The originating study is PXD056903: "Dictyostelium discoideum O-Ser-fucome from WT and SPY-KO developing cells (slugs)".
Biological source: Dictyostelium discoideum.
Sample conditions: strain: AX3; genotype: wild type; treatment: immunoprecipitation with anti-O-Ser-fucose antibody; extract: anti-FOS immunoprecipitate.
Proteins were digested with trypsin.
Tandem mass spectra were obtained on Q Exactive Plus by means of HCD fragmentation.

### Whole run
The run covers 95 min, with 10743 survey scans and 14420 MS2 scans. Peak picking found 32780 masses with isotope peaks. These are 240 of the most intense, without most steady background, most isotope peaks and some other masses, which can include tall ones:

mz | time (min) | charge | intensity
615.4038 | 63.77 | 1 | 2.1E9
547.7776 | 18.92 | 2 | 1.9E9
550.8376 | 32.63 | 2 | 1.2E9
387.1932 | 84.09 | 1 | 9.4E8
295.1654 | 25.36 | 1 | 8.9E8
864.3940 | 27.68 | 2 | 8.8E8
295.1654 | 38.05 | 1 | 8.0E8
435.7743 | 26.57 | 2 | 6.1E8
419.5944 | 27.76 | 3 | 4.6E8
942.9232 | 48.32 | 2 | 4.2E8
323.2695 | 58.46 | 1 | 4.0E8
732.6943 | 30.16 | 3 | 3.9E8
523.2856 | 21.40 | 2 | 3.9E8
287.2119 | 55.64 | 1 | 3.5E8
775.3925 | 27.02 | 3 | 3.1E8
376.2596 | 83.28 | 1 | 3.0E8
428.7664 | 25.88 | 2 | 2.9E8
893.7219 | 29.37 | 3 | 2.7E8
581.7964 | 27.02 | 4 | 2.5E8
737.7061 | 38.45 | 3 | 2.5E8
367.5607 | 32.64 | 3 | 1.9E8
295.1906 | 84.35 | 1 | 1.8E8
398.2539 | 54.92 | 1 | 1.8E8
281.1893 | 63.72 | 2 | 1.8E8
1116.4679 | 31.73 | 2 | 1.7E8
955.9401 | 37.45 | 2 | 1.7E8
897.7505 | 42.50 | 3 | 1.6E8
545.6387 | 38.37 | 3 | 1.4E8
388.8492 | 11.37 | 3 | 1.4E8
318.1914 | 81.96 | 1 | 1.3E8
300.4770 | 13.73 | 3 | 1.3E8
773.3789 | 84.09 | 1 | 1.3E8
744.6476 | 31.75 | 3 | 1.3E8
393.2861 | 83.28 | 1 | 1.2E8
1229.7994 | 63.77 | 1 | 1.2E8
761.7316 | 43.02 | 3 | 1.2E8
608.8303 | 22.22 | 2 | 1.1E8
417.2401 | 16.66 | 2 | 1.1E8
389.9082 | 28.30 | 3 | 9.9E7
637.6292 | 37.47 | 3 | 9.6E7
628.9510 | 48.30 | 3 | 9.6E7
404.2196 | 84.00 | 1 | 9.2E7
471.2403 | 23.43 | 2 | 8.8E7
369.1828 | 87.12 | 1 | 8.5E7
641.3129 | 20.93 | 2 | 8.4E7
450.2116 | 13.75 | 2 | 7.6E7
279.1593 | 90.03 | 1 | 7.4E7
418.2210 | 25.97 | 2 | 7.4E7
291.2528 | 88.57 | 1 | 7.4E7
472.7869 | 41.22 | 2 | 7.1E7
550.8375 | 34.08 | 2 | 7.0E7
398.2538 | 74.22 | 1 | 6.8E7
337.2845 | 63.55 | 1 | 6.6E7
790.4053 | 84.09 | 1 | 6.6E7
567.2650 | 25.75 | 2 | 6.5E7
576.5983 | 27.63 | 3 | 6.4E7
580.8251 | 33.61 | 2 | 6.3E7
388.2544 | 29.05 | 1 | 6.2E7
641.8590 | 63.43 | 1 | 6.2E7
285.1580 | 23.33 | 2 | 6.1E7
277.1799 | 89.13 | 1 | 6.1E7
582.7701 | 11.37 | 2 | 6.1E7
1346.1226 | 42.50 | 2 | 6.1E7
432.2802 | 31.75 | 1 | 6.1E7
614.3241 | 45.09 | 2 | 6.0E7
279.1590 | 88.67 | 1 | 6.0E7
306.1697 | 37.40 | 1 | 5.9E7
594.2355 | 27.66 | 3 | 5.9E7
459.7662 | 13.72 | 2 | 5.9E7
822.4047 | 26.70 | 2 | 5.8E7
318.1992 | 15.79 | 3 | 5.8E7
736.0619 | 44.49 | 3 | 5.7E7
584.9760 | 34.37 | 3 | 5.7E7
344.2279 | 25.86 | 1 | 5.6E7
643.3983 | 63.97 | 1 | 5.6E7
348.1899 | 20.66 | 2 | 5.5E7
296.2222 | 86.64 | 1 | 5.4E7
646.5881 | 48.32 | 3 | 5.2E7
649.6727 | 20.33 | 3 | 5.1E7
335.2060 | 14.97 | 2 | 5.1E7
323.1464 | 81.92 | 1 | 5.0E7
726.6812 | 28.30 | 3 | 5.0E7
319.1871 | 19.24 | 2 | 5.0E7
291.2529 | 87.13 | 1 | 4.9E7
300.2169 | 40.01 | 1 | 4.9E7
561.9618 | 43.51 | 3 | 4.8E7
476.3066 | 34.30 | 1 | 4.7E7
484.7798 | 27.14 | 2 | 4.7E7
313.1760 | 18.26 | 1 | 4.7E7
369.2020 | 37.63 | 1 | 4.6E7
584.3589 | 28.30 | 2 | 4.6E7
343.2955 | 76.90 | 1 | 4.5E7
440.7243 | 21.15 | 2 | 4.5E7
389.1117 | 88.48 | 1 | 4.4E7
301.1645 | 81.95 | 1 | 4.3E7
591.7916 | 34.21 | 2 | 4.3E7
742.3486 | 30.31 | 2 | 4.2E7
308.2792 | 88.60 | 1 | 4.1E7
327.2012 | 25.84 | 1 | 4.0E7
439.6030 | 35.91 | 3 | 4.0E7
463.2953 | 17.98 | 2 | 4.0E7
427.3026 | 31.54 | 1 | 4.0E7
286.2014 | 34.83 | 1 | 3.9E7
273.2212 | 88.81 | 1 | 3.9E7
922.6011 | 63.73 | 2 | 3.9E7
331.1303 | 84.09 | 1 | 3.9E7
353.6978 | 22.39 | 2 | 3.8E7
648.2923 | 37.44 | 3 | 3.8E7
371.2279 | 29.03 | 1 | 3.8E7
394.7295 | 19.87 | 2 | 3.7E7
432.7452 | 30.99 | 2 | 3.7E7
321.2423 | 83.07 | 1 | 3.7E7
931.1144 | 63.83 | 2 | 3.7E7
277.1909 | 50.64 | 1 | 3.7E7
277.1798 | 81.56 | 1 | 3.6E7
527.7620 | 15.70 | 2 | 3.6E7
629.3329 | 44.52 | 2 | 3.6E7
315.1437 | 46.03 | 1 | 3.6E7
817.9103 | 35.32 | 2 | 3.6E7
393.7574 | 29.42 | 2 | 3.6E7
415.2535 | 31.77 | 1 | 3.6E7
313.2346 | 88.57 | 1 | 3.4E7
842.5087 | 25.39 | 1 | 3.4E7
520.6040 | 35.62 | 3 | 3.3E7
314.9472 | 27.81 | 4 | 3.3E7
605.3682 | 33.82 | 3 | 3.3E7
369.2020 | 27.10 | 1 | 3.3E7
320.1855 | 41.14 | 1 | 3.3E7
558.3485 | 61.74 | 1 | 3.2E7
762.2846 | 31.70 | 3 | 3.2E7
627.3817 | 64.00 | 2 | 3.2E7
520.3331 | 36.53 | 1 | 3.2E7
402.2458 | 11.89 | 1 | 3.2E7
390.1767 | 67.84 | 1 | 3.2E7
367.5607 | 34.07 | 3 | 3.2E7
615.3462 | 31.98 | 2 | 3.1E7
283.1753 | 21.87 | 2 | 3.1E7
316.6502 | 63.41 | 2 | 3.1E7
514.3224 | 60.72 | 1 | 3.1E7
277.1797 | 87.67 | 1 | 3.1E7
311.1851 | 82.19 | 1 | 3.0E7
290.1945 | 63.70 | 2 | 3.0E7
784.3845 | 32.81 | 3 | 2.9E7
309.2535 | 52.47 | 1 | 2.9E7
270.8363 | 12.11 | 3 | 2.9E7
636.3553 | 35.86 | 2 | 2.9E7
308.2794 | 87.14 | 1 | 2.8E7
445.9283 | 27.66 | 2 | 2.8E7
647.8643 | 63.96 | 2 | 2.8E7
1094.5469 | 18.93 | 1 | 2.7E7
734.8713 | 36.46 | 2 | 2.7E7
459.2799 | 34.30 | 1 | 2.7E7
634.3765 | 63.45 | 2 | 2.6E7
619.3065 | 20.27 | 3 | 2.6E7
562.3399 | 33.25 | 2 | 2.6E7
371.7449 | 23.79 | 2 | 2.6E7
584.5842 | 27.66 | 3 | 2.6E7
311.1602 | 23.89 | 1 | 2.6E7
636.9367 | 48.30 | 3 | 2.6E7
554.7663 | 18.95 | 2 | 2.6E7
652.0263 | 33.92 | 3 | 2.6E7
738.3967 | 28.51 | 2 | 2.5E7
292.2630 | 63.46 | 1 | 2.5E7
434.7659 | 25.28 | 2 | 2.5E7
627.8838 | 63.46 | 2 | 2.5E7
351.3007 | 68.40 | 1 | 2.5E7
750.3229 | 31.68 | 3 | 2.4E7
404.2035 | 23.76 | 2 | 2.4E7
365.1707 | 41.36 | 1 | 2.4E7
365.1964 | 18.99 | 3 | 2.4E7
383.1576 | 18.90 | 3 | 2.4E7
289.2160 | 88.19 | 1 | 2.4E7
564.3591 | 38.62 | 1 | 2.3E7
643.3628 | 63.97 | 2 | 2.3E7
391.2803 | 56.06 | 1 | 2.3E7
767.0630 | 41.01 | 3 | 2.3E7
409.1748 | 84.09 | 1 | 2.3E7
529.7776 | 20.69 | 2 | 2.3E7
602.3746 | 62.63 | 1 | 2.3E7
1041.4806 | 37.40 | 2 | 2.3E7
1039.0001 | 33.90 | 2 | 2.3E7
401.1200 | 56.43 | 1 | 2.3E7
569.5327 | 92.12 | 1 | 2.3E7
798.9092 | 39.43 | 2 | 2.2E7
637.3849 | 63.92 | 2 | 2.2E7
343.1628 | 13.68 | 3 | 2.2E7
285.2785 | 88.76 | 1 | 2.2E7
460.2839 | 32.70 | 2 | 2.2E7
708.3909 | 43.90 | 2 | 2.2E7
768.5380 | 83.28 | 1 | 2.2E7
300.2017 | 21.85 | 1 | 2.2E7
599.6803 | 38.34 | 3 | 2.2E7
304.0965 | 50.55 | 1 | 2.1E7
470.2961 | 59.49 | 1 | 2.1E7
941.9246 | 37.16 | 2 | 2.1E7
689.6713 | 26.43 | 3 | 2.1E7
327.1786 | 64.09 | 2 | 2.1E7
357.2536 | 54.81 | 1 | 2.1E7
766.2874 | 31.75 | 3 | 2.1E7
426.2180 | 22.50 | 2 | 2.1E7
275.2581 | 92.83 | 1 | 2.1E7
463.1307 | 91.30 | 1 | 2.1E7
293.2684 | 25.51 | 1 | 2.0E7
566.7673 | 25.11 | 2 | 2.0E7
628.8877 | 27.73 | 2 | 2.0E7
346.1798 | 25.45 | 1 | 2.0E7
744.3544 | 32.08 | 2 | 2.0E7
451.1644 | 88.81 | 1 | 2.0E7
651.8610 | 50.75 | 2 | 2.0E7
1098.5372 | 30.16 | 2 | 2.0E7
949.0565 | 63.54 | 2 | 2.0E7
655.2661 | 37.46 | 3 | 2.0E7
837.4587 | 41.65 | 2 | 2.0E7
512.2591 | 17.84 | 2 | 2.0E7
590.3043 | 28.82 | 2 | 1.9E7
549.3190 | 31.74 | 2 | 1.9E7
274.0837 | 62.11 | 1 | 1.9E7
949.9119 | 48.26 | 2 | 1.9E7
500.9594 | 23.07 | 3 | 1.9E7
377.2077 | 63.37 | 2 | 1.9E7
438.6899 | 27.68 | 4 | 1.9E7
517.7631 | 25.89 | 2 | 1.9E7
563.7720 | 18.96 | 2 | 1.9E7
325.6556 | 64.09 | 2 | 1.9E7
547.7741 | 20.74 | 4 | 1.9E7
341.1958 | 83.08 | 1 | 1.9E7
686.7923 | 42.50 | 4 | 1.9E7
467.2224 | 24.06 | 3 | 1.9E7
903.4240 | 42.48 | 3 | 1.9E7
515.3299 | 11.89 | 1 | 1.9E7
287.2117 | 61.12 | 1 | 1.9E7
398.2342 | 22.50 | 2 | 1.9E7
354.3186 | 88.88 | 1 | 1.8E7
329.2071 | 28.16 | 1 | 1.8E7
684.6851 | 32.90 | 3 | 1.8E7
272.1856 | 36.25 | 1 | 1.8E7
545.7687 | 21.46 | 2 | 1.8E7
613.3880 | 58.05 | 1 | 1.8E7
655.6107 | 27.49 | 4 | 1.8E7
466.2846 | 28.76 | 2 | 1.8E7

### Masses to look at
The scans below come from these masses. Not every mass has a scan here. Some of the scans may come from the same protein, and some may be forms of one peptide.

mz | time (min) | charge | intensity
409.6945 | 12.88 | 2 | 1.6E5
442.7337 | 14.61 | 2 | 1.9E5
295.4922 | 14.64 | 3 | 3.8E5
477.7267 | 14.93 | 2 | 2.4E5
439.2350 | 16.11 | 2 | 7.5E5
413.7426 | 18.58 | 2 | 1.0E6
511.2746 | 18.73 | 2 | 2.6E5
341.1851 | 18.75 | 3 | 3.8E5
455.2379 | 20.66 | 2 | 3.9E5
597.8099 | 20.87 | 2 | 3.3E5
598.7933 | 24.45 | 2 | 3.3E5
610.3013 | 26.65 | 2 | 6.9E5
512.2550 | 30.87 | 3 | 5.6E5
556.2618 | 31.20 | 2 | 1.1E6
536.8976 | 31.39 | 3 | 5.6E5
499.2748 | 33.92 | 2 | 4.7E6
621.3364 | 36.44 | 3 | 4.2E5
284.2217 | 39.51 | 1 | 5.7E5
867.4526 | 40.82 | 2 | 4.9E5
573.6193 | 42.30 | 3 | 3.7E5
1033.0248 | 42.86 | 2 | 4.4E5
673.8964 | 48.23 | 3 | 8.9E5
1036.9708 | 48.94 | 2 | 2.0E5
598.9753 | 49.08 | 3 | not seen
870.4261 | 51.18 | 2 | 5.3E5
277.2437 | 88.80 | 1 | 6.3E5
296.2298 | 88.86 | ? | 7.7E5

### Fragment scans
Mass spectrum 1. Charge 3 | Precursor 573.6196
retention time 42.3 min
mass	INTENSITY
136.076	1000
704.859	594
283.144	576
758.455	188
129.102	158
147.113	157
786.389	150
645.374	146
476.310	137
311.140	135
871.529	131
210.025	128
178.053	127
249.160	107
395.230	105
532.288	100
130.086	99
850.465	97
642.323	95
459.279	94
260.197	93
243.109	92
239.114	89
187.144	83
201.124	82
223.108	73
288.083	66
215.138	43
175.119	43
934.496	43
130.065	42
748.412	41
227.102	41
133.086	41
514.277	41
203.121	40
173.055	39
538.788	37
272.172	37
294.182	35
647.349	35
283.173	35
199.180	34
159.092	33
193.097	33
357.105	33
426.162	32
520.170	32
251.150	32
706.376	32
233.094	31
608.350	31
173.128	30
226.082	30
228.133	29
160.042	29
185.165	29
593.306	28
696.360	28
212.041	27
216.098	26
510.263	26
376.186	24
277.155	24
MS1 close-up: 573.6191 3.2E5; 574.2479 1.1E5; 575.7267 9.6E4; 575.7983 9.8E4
What each peak is: y1 +K (147.11), y2 +F (294.18), y3 +T (395.23), y4 +H (532.29), y5 +L (645.37), y6 +I (758.46), y11++ (647.35), y12++ +D (704.86), y13++ +Y (786.39), b2 +FY (311.14), b3 +D (426.16), y1-H2O (129.10), y1-NH3 (130.09), y2-NH3 (277.16), y4-H2O (514.28), a2 (283.14), DG internal (173.06), HT internal (239.11), LH internal (251.15), DGD internal (288.08), immonium Y (136.08)
Top hit: FYDGDSYIILHTFK (prob. 99%)
From: Severin (sevA, P10733)

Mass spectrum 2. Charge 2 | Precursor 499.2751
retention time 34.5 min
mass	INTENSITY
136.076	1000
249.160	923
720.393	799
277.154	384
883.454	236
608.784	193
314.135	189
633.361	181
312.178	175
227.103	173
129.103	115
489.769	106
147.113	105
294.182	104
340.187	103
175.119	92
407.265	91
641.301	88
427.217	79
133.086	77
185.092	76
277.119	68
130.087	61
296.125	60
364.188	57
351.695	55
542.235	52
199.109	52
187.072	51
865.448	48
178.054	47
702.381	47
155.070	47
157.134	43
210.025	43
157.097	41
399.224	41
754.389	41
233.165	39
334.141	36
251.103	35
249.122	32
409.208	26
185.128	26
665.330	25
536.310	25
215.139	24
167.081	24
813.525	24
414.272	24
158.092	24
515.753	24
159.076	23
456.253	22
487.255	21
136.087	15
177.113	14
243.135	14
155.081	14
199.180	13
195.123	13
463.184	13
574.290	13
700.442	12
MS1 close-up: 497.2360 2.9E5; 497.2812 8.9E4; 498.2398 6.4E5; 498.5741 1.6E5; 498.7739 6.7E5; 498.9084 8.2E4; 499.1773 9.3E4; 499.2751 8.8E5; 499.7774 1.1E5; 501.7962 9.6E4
What each peak is: y1 +K (147.11), y2 +F (294.18), y3 +L (407.27), y4 +E (536.31), y5 +P (633.36), y6 +S (720.39), y7 +Y (883.45), b2 +IY (277.15), b3 +S (364.19), y1-H2O (129.10), y1-NH3 (130.09), y6-H2O (702.38), y6-H2O++ (351.70), y7-H2O (865.45), a2 (249.16), precursor-H2O++ (489.77), SP-CO internal (157.10), SP-H2O internal (167.08), SP internal (185.09), PE-CO internal (199.11), EL-CO internal (215.14), PE internal (227.10), EL internal (243.14), YS internal (251.10), SPE-H2O internal (296.13), SPE internal (314.14), PEL internal (340.19), SPEL internal (427.22), PELF internal (487.26), immonium Y (136.08)
Top hit: IYSPELFK at M+1 (prob. 99%)
From: Protein psiK (psiK, Q54DV5)

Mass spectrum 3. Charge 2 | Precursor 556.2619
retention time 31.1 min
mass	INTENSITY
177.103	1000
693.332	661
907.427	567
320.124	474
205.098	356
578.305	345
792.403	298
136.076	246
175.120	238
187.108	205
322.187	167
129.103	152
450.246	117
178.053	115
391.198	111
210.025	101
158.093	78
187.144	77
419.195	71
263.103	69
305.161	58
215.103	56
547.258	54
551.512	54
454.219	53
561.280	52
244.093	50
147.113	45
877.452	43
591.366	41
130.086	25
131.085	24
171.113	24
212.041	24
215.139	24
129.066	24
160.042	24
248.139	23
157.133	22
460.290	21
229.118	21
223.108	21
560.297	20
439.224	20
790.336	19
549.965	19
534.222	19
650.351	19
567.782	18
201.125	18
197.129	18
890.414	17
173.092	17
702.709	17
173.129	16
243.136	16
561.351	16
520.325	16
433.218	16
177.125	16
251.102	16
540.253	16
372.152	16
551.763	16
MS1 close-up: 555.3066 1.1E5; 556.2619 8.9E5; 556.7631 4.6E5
What each peak is: y1 +R (175.12), y2 +F (322.19), y3 +Q (450.25), y4 +Q (578.31), y5 +D (693.33), y6 +V (792.40), y7 +D (907.43), y7++ (454.22), b2 +GF (205.10), b3 +D (320.12), b4 +V (419.20), b5 +D (534.22), b7 +QQ (790.34), y1-NH3 (158.09), y2-NH3 (305.16), y3-NH3 (433.22), y4-H2O (560.30), y4-NH3 (561.28), y7-NH3 (890.41), a2 (177.10), a4 (391.20), precursor-H2O++ (547.26), DV-CO internal (187.11), DV internal (215.10), DQ internal (244.09), FD internal (263.10), DQQ internal (372.15)
Top hit: GFDVDQQFR (prob. 99%)
From: Protein psiK (psiK, Q54DV5)

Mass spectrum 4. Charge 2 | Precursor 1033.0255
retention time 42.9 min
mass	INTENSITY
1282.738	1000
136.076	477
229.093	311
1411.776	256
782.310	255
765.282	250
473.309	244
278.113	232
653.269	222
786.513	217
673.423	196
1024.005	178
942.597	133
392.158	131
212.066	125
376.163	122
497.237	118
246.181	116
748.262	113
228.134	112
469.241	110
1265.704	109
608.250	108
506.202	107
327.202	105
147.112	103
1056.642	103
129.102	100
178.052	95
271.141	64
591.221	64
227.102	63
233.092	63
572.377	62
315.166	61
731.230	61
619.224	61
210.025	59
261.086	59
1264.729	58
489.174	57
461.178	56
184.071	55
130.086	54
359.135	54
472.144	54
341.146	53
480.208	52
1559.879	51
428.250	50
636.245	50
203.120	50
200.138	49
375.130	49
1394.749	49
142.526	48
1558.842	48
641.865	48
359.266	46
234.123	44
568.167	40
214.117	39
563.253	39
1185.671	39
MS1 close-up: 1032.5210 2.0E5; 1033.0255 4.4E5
What each peak is: y1 +K (147.11), y2 +V (246.18), y3 +L (359.27), y4 +N (473.31), y5 +V (572.38), y6 +T (673.42), y7 +L (786.51), y9 +GV (942.60), y10 +N (1056.64), y12 +PE (1282.74), y12++ (641.87), y13 +E (1411.78), y14 +F (1558.84), b2 +YN (278.11), b3 +N (392.16), b4 +N (506.20), b5 +F (653.27), b6 +E (782.31), y1-H2O (129.10), y1-NH3 (130.09), y12-H2O (1264.73), y12-NH3 (1265.70), y13-NH3 (1394.75), b2-NH3 (261.09), b3-NH3 (375.13), b4-NH3 (489.17), b5-NH3 (636.25), b6-NH3 (765.28), precursor-NH3++ (1024.01), NL-CO internal (200.14), VN internal (214.12), EP internal (227.10), NL internal (228.13), NN internal (229.09), NGV internal (271.14), TVN internal (315.17), VNL internal (327.20), PEN internal (341.15), NNF internal (376.16), LTVN internal (428.25), PENGV internal (497.24), immonium Y (136.08)
Top hit: YNNNFEPENGVLTVNLVK at M+1 (prob. 99%)
From: Protein psiK (psiK, Q54DV5)

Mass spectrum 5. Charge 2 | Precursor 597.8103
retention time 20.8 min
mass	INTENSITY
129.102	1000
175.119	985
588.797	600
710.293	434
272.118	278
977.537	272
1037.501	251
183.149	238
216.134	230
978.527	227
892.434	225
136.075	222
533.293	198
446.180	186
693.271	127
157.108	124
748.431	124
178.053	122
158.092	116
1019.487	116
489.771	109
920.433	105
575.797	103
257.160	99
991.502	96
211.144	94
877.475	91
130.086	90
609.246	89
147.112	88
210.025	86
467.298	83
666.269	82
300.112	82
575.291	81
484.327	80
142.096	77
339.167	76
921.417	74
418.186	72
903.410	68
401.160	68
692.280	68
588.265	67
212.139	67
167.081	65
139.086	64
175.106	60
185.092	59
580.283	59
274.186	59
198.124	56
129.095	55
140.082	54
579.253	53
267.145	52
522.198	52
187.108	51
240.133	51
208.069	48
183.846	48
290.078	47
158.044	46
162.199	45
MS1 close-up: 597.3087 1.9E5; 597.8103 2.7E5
What each peak is: y1 +R (175.12), y2 +V (274.19), y4 +PI (484.33), y6 +YT (748.43), y7 +E (877.48), y8 +C[Carbamidomethyl] (1037.50), b3 +RC[Carbamidomethyl]E (446.18), b4 +Y (609.25), b5 +T (710.29), b7 +PI (920.43), b8 +V (1019.49), y1-H2O (157.11), y1-NH3 (158.09), y2-NH3 (257.16), y4-NH3 (467.30), b2-NH3 (300.11), b5-H2O (692.28), b5-NH3 (693.27), b7-NH3 (903.41), a3 (418.19), a7 (892.43), a8 (991.50), precursor-NH3++ (588.80), PI-CO internal (183.15), PI internal (211.14), C[Carbamidomethyl]E internal (290.08), immonium Y (136.08)
Top hit: RC[Carbamidomethyl]EYTPIVR at M+1 (prob. 99%)
From: Severin (sevA, P10733)

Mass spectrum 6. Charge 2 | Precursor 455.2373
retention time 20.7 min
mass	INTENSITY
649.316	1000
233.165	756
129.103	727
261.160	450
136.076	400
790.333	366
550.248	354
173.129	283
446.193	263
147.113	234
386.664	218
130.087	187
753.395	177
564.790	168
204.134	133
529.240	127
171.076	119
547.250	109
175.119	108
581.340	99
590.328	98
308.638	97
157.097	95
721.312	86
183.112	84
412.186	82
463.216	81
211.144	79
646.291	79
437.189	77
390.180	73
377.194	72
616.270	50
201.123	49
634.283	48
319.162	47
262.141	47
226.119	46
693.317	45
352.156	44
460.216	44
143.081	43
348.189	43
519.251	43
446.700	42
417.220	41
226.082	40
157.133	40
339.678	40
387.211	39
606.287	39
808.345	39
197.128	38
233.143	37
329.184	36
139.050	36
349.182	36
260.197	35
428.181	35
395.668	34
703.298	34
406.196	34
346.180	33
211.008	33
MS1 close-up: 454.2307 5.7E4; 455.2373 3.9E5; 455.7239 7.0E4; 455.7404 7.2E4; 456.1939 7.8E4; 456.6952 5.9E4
What each peak is: y1 +K (147.11), y2 +D (262.14), y3 +G (319.16), y4 +S (406.20), y5 +G (463.22), y6 +S (550.25), y7 +V (649.32), b2 +FI (261.16), y1-H2O (129.10), y1-NH3 (130.09), y5-NH3 (446.19), a2 (233.17)
Top hit: FIVSGSGDK (prob. 99%)
From: General transcriptional corepressor tupA (tupA, O76734)

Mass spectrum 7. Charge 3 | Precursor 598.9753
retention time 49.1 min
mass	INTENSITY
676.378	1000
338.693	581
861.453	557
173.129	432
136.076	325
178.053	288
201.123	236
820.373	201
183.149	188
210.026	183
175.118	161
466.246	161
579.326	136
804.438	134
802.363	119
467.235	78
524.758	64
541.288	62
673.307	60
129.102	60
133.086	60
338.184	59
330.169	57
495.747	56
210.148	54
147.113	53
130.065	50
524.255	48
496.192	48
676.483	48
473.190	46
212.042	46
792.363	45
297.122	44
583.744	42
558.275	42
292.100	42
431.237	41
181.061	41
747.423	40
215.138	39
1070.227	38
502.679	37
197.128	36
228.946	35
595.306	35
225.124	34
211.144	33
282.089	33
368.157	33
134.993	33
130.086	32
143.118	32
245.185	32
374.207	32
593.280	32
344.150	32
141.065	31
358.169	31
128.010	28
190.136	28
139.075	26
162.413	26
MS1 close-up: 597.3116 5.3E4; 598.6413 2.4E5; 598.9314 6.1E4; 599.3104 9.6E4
What each peak is: y1 +R (175.12), y2 +Y (338.18), y3 +Q (466.25), y4 +I (579.33), y5 +P (676.38), y5++ (338.69), y6 +A (747.42), y6++ (374.21), y7 +G (804.44), y8 +G (861.45), y8++ (431.24), b2 +TV (201.12), b3 +E (330.17), b5 +LD (558.28), b6 +D (673.31), b7 +F (820.37), b7-H2O (802.36), a2 (173.13), PI-CO internal (183.15), PI internal (211.14), ELDD internal (473.19), immonium Y (136.08)
Top hit: TVELDDFLGGAPIQYR at M+1 (prob. 99%)
From: Severin (sevA, P10733)

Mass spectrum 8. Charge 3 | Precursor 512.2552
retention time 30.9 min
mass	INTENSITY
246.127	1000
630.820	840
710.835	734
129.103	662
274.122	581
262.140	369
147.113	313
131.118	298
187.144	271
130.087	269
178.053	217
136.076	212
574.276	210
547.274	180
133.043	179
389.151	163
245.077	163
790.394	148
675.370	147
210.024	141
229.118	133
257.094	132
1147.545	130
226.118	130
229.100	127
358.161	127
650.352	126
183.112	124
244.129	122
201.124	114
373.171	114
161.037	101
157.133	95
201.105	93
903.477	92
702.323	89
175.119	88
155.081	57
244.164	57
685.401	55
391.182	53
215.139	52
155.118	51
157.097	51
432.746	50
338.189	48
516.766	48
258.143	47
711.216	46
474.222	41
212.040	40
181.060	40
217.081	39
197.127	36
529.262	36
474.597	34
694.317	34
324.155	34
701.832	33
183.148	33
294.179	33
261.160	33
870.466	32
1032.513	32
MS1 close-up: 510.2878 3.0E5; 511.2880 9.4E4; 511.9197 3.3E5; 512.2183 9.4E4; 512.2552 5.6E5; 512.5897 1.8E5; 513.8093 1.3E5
What each peak is: y1 +K (147.11), y2 +D (262.14), y3 +E (391.18), y5 +GV (547.27), y6 +K (675.37), y6++ (338.19), y7 +D (790.39), y8 +L (903.48), y9 +E (1032.51), y9++ (516.77), y10 +D (1147.55), y10++ (574.28), y11++ +I (630.82), y12++ +C[Carbamidomethyl] (710.84), y12+++ (474.22), b2 +IC[Carbamidomethyl] (274.12), b12++ (694.32), y1-H2O (129.10), y1-NH3 (130.09), y2-H2O (244.13), y3-H2O (373.17), y5-H2O (529.26), y12-H2O++ (701.83), y12-NH3++ (702.32), a2 (246.13), GV internal (157.10), ID-CO internal (201.12), DE-CO internal (217.08), ID internal (229.12), DE internal (245.08), IDE internal (358.16), C[Carbamidomethyl]ID internal (389.15), immonium C(cam) (133.04)
Top hit: IC[Carbamidomethyl]IDELDKGVEDK at M+1 (prob. 99%)
From: Protein psiK (psiK, Q54DV5)

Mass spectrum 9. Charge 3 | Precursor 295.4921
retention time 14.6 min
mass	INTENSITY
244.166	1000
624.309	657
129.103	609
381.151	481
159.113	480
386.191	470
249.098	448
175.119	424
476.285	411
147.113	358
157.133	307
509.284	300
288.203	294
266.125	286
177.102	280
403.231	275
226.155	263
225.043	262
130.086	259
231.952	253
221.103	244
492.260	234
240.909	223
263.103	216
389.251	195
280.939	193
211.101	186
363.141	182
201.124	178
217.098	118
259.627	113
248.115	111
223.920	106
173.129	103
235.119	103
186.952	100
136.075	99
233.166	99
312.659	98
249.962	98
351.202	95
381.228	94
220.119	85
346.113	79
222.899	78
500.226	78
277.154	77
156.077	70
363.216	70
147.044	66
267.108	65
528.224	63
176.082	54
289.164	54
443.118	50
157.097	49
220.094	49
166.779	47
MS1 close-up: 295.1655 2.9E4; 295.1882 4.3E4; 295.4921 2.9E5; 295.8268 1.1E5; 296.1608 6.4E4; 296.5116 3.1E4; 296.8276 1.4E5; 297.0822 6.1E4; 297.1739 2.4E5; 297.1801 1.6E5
What each peak is: y1 +K (147.11), y2 +P (244.17), y3 +H (381.23), y4 +Q (509.28), y5 +D (624.31), y5++ (312.66), y6++ +F (386.19), y1-H2O (129.10), y1-NH3 (130.09), y2-H2O (226.16), y3-H2O (363.22), y4-NH3 (492.26), a2 (233.17), DQH internal (381.15), FDQH internal (528.22)
Top hit: IFDQHPK (prob. 99%)
From: Protein psiK (psiK, Q54DV5)

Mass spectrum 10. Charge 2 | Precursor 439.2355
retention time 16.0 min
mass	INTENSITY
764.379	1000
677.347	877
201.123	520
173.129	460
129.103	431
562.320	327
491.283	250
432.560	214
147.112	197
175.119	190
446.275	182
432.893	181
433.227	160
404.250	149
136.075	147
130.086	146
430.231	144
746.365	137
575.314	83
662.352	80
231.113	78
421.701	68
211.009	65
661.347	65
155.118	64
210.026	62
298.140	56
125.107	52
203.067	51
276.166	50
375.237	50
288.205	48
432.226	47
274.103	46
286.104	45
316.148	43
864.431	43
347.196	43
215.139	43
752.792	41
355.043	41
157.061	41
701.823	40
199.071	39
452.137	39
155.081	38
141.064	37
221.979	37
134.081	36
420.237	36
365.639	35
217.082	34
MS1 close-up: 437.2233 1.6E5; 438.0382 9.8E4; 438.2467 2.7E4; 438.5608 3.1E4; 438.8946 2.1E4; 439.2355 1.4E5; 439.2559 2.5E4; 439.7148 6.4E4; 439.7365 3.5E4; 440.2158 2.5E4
What each peak is: y1 +K (147.11), y4 +GSL (404.25), y5 +S (491.28), y6 +A (562.32), y7 +D (677.35), y8 +S (764.38), b2 +LS (201.12), b3 +D (316.15), y1-H2O (129.10), y1-NH3 (130.09), y8-H2O (746.37), b3-H2O (298.14), a2 (173.13), precursor-H2O++ (430.23), SD internal (203.07), SDA internal (274.10)
Top hit: LSDASGSLK (prob. 99%)
From: Severin (sevA, P10733)

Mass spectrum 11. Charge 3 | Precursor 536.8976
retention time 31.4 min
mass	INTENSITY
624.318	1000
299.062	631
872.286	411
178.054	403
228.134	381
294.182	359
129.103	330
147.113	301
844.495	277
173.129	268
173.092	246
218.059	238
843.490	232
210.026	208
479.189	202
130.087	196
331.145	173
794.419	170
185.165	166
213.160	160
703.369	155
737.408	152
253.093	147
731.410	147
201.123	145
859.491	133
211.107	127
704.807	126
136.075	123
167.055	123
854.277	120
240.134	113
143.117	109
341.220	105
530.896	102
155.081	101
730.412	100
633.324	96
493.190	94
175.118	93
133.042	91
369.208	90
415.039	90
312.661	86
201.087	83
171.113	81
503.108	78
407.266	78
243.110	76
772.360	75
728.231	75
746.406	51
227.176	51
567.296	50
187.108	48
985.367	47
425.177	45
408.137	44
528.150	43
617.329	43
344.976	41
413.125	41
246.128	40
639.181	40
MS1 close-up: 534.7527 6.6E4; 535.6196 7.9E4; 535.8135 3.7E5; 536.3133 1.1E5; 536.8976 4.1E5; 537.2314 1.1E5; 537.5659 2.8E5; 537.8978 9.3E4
What each peak is: y1 +K (147.11), y2 +F (294.18), y3 +I (407.27), y4 +C[Carbamidomethyl] (567.30), y5 +G (624.32), y5++ (312.66), y6 +L (737.41), y6++ (369.21), y7 +G (794.42), y12++ (704.81), b2 +AE (201.09), b6 (728.23), b7++ +S (408.14), b8 +G (872.29), b9 +L (985.37), b9++ (493.19), y1-H2O (129.10), y1-NH3 (130.09), b8-H2O (854.28), a2 (173.09), precursor-H2O+++ (530.90), LGC[Carbamidomethyl] internal (331.15), DHC[Carbamidomethyl] internal (413.13), DHC[Carbamidomethyl]D internal (528.15), immonium C(cam) (133.04)
Top hit: AEDHC[Carbamidomethyl]DSGLGC[Carbamidomethyl]IFK (prob. 99%)
From: Protein psiK (psiK, Q54DV5)
Probably mixed in: VQLLNQLDK [z=2] - b2 (228.13), b3 (341.22), y5 (617.33), y6 (730.41), y7 (843.49)

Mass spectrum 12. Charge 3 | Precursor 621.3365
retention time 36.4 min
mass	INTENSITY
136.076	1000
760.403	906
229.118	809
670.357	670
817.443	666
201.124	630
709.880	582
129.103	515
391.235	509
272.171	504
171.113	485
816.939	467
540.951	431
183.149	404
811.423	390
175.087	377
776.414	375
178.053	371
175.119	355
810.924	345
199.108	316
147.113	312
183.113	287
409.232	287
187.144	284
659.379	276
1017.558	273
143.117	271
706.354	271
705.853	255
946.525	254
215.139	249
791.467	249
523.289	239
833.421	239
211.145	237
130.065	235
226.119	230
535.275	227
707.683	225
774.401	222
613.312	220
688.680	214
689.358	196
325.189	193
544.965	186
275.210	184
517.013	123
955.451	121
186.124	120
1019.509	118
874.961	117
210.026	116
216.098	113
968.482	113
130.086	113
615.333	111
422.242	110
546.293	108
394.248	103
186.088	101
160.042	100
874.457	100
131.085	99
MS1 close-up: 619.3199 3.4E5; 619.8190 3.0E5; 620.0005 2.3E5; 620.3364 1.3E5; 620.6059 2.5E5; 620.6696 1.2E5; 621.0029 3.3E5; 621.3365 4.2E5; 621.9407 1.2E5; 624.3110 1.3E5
What each peak is: y1 +K (147.11), y2 +K (275.21), y7 (776.41), y9 +GI (946.53), y10 +A (1017.56), y14++ (709.88), y15++ +T (760.40), y16++ +I (816.94), y16+++ (544.97), y17++ +D (874.46), b2 +LD (229.12), y1-H2O (129.10), y1-NH3 (130.09), b6-H2O (613.31), a2 (201.12), precursor-NH3+++ (615.33), y16++ iso1 (817.44), y17++ iso1 (874.96)
Top hit: LDITSTNVAGIGTDLDKK at M+1 (prob. 99%)
From: Severin (sevA, P10733)

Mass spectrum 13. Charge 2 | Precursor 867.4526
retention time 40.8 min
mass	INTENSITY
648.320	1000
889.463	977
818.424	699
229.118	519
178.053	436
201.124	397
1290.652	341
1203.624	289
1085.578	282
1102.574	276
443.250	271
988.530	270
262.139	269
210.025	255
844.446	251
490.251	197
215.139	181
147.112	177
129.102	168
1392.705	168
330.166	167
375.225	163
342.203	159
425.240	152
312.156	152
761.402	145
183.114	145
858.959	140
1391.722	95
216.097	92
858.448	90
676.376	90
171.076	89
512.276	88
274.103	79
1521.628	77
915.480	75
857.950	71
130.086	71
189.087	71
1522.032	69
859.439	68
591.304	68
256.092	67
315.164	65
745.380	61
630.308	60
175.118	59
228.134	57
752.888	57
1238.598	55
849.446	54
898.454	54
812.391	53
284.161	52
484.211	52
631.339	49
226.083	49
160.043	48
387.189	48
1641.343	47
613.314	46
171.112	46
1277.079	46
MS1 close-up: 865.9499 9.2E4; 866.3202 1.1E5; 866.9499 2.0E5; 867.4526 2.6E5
What each peak is: y1 +K (147.11), y2 +D (262.14), y3 +L (375.23), y4 +D (490.25), y5 +T (591.30), y6 +G (648.32), y7 +I (761.40), y8 +G (818.42), y9 +A (889.46), y10 +V (988.53), y11 +N (1102.57), y12 +T (1203.62), y13 +S (1290.65), y15++ +IT (752.89), b2 +LD (229.12), b3 +I (342.20), b4 +T (443.25), b7 +STN (745.38), b8 +V (844.45), b9 +A (915.48), b11 +GI (1085.58), y1-H2O (129.10), y1-NH3 (130.09), y6-H2O (630.31), b4-H2O (425.24), b5-H2O (512.28), b6-H2O (613.31), b9-NH3 (898.45), a2 (201.12), precursor-H2O++ (857.95), precursor-NH3++ (858.45), TS-H2O internal (171.08), VA internal (171.11), TS internal (189.09), IT internal (215.14), TN internal (216.10), VAG internal (228.13), GTD-H2O internal (256.09), GTD internal (274.10), DIT-H2O internal (312.16), TNV internal (315.16), DIT internal (330.17), IGTD internal (387.19)
Top hit: LDITSTNVAGIGTDLDK at M+1 (prob. 99%)
From: Severin (sevA, P10733)

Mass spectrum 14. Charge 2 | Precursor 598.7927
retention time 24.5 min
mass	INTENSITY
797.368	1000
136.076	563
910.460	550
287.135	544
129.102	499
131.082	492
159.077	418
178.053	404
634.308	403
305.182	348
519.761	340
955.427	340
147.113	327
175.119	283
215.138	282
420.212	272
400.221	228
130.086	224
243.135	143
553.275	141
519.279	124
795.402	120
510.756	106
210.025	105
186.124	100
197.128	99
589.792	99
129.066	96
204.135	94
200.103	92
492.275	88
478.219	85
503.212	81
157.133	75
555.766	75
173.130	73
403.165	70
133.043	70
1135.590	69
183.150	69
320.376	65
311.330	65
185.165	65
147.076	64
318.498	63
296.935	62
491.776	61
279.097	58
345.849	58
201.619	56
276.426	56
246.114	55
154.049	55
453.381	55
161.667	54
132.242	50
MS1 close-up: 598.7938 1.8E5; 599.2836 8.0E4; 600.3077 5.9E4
What each peak is: y1 +K (147.11), y2 +G (204.14), y3 +T (305.18), y4 +D (420.21), y5 +V (519.28), y6 +D (634.31), y7 +Y (797.37), y8 +I (910.46), y9++ +Q (519.76), b2 +SA (159.08), b3 +Q (287.14), b4 +I (400.22), y1-H2O (129.10), y1-NH3 (130.09), y2-H2O (186.12), y9-H2O++ (510.76), a2 (131.08), precursor-H2O++ (589.79), AQ internal (200.10), YD internal (279.10), immonium Y (136.08)
Top hit: SAQIYDVDTGK (prob. 99%)
From: General transcriptional corepressor tupA (tupA, O76734)

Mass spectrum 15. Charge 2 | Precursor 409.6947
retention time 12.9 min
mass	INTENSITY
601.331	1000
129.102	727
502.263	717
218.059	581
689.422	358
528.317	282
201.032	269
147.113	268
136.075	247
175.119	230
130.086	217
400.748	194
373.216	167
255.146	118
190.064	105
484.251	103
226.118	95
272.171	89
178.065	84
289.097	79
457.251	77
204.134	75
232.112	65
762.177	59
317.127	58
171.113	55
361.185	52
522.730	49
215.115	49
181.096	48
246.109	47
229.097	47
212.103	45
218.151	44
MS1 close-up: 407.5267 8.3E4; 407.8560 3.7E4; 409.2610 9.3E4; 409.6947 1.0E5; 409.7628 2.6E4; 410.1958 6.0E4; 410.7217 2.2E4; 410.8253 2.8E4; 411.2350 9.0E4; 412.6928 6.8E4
What each peak is: y1 +R (175.12), y2 +P (272.17), y3 +T (373.22), y4 +E (502.26), y5 +V (601.33), b2 +GC[Carbamidomethyl] (218.06), b3 +V (317.13), y2-NH3 (255.15), y4-H2O (484.25), a2 (190.06)
Top hit: GC[Carbamidomethyl]VETPR (prob. 99%)
From: Protein psiK (psiK, Q54DV5)

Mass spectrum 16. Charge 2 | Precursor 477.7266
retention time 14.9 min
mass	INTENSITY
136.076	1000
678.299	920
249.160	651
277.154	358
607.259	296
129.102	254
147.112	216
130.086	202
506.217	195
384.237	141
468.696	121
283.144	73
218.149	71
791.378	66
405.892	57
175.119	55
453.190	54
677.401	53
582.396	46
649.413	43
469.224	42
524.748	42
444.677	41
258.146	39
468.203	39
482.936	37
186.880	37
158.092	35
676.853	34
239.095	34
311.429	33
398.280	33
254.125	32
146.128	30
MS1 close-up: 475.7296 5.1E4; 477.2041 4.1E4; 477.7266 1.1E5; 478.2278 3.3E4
What each peak is: y1 +R (175.12), y4 +GC[Carbamidomethyl]N (506.22), y5 +T (607.26), y6 +A (678.30), y7 +L (791.38), b2 +YL (277.15), y1-NH3 (158.09), a2 (249.16), immonium Y (136.08)
Top hit: YLATGC[Carbamidomethyl]NR (prob. 90%)
From: General transcriptional corepressor tupA (tupA, O76734)

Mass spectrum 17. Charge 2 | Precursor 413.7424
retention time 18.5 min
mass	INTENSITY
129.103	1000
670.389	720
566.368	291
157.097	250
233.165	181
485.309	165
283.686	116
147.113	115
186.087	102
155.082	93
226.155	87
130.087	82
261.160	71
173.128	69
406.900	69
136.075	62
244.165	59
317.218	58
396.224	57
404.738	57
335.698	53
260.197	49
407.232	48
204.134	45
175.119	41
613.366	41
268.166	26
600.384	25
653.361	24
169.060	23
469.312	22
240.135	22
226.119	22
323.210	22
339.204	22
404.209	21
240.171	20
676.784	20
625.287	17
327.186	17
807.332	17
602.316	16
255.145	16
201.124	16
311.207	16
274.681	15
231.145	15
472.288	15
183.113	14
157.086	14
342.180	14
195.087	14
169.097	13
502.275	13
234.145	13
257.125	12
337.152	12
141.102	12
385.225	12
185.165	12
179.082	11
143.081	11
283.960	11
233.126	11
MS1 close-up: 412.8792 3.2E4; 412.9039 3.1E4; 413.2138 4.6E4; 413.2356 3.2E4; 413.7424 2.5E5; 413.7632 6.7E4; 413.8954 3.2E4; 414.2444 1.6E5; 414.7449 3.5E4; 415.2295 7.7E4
What each peak is: y1 +K (147.11), y2 +L (260.20), y3 +G (317.22), y5 +AP (485.31), y6 +Q (613.37), y7 +G (670.39), y7++ (335.70), b2 +GV (157.10), b4 +GQ (342.18), y1-NH3 (130.09), y7-NH3 (653.36), y7-NH3++ (327.19), a2 (129.10), precursor-H2O++ (404.74), AP-CO internal (141.10), PG internal (155.08), AP internal (169.10), GQ internal (186.09), APG internal (226.12), GQA internal (257.13), PGL internal (268.17), APGL internal (339.20)
Top hit: GVGQAPGLK (prob. 95%)
From: Severin (sevA, P10733)

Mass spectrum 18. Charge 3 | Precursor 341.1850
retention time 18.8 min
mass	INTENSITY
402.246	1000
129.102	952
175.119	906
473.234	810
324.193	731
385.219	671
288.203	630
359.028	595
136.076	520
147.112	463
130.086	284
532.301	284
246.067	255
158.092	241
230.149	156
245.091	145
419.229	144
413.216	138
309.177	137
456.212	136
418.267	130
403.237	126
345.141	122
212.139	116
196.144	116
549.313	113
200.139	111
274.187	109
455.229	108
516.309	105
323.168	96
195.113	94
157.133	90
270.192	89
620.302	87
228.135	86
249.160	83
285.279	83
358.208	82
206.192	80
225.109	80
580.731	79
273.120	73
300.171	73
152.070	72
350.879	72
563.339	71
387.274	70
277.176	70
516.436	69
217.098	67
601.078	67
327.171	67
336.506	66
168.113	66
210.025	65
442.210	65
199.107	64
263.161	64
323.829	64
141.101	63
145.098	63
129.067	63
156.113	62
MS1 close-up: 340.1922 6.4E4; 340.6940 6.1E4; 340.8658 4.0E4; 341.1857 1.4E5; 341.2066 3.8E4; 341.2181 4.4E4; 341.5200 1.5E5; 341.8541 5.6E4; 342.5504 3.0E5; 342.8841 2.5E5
What each peak is: y1 +R (175.12), y2 +L (288.20), y3 +N (402.25), y4 +F (549.31), b2 +KT (230.15), b3 +Q (358.21), b4 +D (473.23), b5 +F (620.30), y1-NH3 (158.09), y2-H2O (270.19), y3-NH3 (385.22), b2-H2O (212.14), b4-H2O (455.23), b4-NH3 (456.21), TQD internal (345.14)
Top hit: KTQDFNLR (prob. 99%)
From: Protein psiK (psiK, Q54DV5)

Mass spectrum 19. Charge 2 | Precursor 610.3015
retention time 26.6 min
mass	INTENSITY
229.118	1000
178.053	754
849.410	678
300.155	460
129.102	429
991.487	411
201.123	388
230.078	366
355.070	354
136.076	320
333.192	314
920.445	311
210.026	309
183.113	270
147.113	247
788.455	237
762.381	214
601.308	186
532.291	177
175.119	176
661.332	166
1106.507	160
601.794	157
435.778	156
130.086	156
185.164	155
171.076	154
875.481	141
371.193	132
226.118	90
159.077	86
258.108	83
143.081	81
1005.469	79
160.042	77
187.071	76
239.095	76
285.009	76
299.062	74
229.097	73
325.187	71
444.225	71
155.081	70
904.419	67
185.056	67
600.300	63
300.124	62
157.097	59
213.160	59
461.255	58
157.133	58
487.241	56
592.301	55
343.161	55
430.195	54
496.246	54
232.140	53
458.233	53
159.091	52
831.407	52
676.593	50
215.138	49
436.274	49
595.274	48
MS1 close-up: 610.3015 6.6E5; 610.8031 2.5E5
What each peak is: y1 +K (147.11), y2 +W (333.19), y3 +Q (461.26), y4 +A (532.29), y5 +E (661.33), y6 +T (762.38), y7 +S (849.41), y8 +A (920.45), y9 +A (991.49), y9++ (496.25), y10 +D (1106.51), b2 +LD (229.12), b3 +A (300.16), b4 +A (371.19), b5 +S (458.23), y1-H2O (129.10), y1-NH3 (130.09), y3-NH3 (444.23), y7-H2O (831.41), y9-H2O++ (487.24), a2 (201.12), precursor-NH3++ (601.79), AA internal (143.08), AS internal (159.08), DA internal (187.07), DAA internal (258.11), TEAQ internal (430.20), immonium W (159.09)
Top hit: LDAASTEAQWK (prob. 99%)
From: Severin (sevA, P10733)

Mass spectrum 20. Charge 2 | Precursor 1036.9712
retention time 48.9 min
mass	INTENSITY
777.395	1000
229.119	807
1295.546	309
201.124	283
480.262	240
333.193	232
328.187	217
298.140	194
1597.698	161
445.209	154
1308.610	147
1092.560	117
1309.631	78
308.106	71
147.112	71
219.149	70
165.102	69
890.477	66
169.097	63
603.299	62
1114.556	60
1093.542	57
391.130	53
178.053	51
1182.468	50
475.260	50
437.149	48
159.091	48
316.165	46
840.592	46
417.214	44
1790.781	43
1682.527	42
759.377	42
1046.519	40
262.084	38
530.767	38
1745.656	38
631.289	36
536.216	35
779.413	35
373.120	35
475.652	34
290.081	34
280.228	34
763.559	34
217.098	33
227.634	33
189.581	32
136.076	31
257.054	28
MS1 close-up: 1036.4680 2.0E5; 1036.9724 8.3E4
What each peak is: y1 +K (147.11), y2 +W (333.19), y3 +F (480.26), y6 +PAE (777.40), y7 +I (890.48), y11 (1308.61), y13 +C[Carbamidomethyl]E (1597.70), b2 +VE (229.12), b3 +V (328.19), b4 +F (475.26), b10 (1182.47), b11 +I (1295.55), y2-NH3 (316.17), y6-H2O (759.38), a2 (201.12), PA internal (169.10), C[Carbamidomethyl]E-CO internal (262.08), C[Carbamidomethyl]E internal (290.08), PAE internal (298.14), FC[Carbamidomethyl] internal (308.11), C[Carbamidomethyl]ET-H2O internal (373.12), C[Carbamidomethyl]ET internal (391.13), FC[Carbamidomethyl]E internal (437.15), PAEF internal (445.21), EVFC[Carbamidomethyl] internal (536.22), PAEFW internal (631.29), immonium W (159.09)
Top hit: VEVFC[Carbamidomethyl]ETDSDIPAEFWK at M+1 (prob. 99%)
From: Severin (sevA, P10733)

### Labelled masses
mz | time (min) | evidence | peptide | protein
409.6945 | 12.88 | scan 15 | GC[Carbamidomethyl]VETPR | psiK
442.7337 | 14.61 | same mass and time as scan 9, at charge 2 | IFDQHPK | psiK
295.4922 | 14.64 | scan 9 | IFDQHPK | psiK
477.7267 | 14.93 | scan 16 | YLATGC[Carbamidomethyl]NR | tupA
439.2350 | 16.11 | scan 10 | LSDASGSLK | sevA
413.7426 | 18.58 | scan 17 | GVGQAPGLK | sevA
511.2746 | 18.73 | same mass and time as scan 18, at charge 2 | KTQDFNLR | psiK
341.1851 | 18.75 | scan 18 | KTQDFNLR | psiK
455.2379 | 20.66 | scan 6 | FIVSGSGDK | tupA
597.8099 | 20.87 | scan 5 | RC[Carbamidomethyl]EYTPIVR at M+1 | sevA
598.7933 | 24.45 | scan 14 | SAQIYDVDTGK | tupA
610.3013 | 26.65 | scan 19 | LDAASTEAQWK | sevA
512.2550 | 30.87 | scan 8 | IC[Carbamidomethyl]IDELDKGVEDK at M+1 | psiK
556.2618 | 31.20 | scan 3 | GFDVDQQFR | psiK
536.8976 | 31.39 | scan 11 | AEDHC[Carbamidomethyl]DSGLGC[Carbamidomethyl]IFK | psiK
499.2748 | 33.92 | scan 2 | IYSPELFK at M+1 | psiK
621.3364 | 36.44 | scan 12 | LDITSTNVAGIGTDLDKK at M+1 | sevA
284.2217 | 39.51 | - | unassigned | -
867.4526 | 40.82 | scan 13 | LDITSTNVAGIGTDLDK at M+1 | sevA
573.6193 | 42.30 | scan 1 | FYDGDSYIILHTFK | sevA
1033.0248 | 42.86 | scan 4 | YNNNFEPENGVLTVNLVK at M+1 | psiK
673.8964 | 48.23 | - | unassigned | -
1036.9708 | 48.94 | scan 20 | VEVFC[Carbamidomethyl]ETDSDIPAEFWK at M+1 | sevA
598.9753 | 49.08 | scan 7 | TVELDDFLGGAPIQYR at M+1 | sevA
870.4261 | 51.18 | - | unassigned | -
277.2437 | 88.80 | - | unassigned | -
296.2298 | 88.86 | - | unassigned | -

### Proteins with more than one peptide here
- Scans 1, 5, 7, 10, 12, 13, 17, 19 and 20: 9 peptides of Severin (sevA, P10733). These scans cover residues 7-24, 27-46, 66-79, 108-123, 231-247, 273-281 and 338-346 of its 362 residues.
- Scans 2, 3, 4, 8, 9, 11, 15 and 18: 8 peptides of Protein psiK (psiK, Q54DV5). These scans cover residues 25-57, 84-91, 140-148, 347-360, 384-396 and 568-574 of its 728 residues.
- Scans 6, 14 and 16: 3 peptides of General transcriptional corepressor tupA (tupA, O76734). These scans cover residues 295-313 and 383-391 of its 579 residues.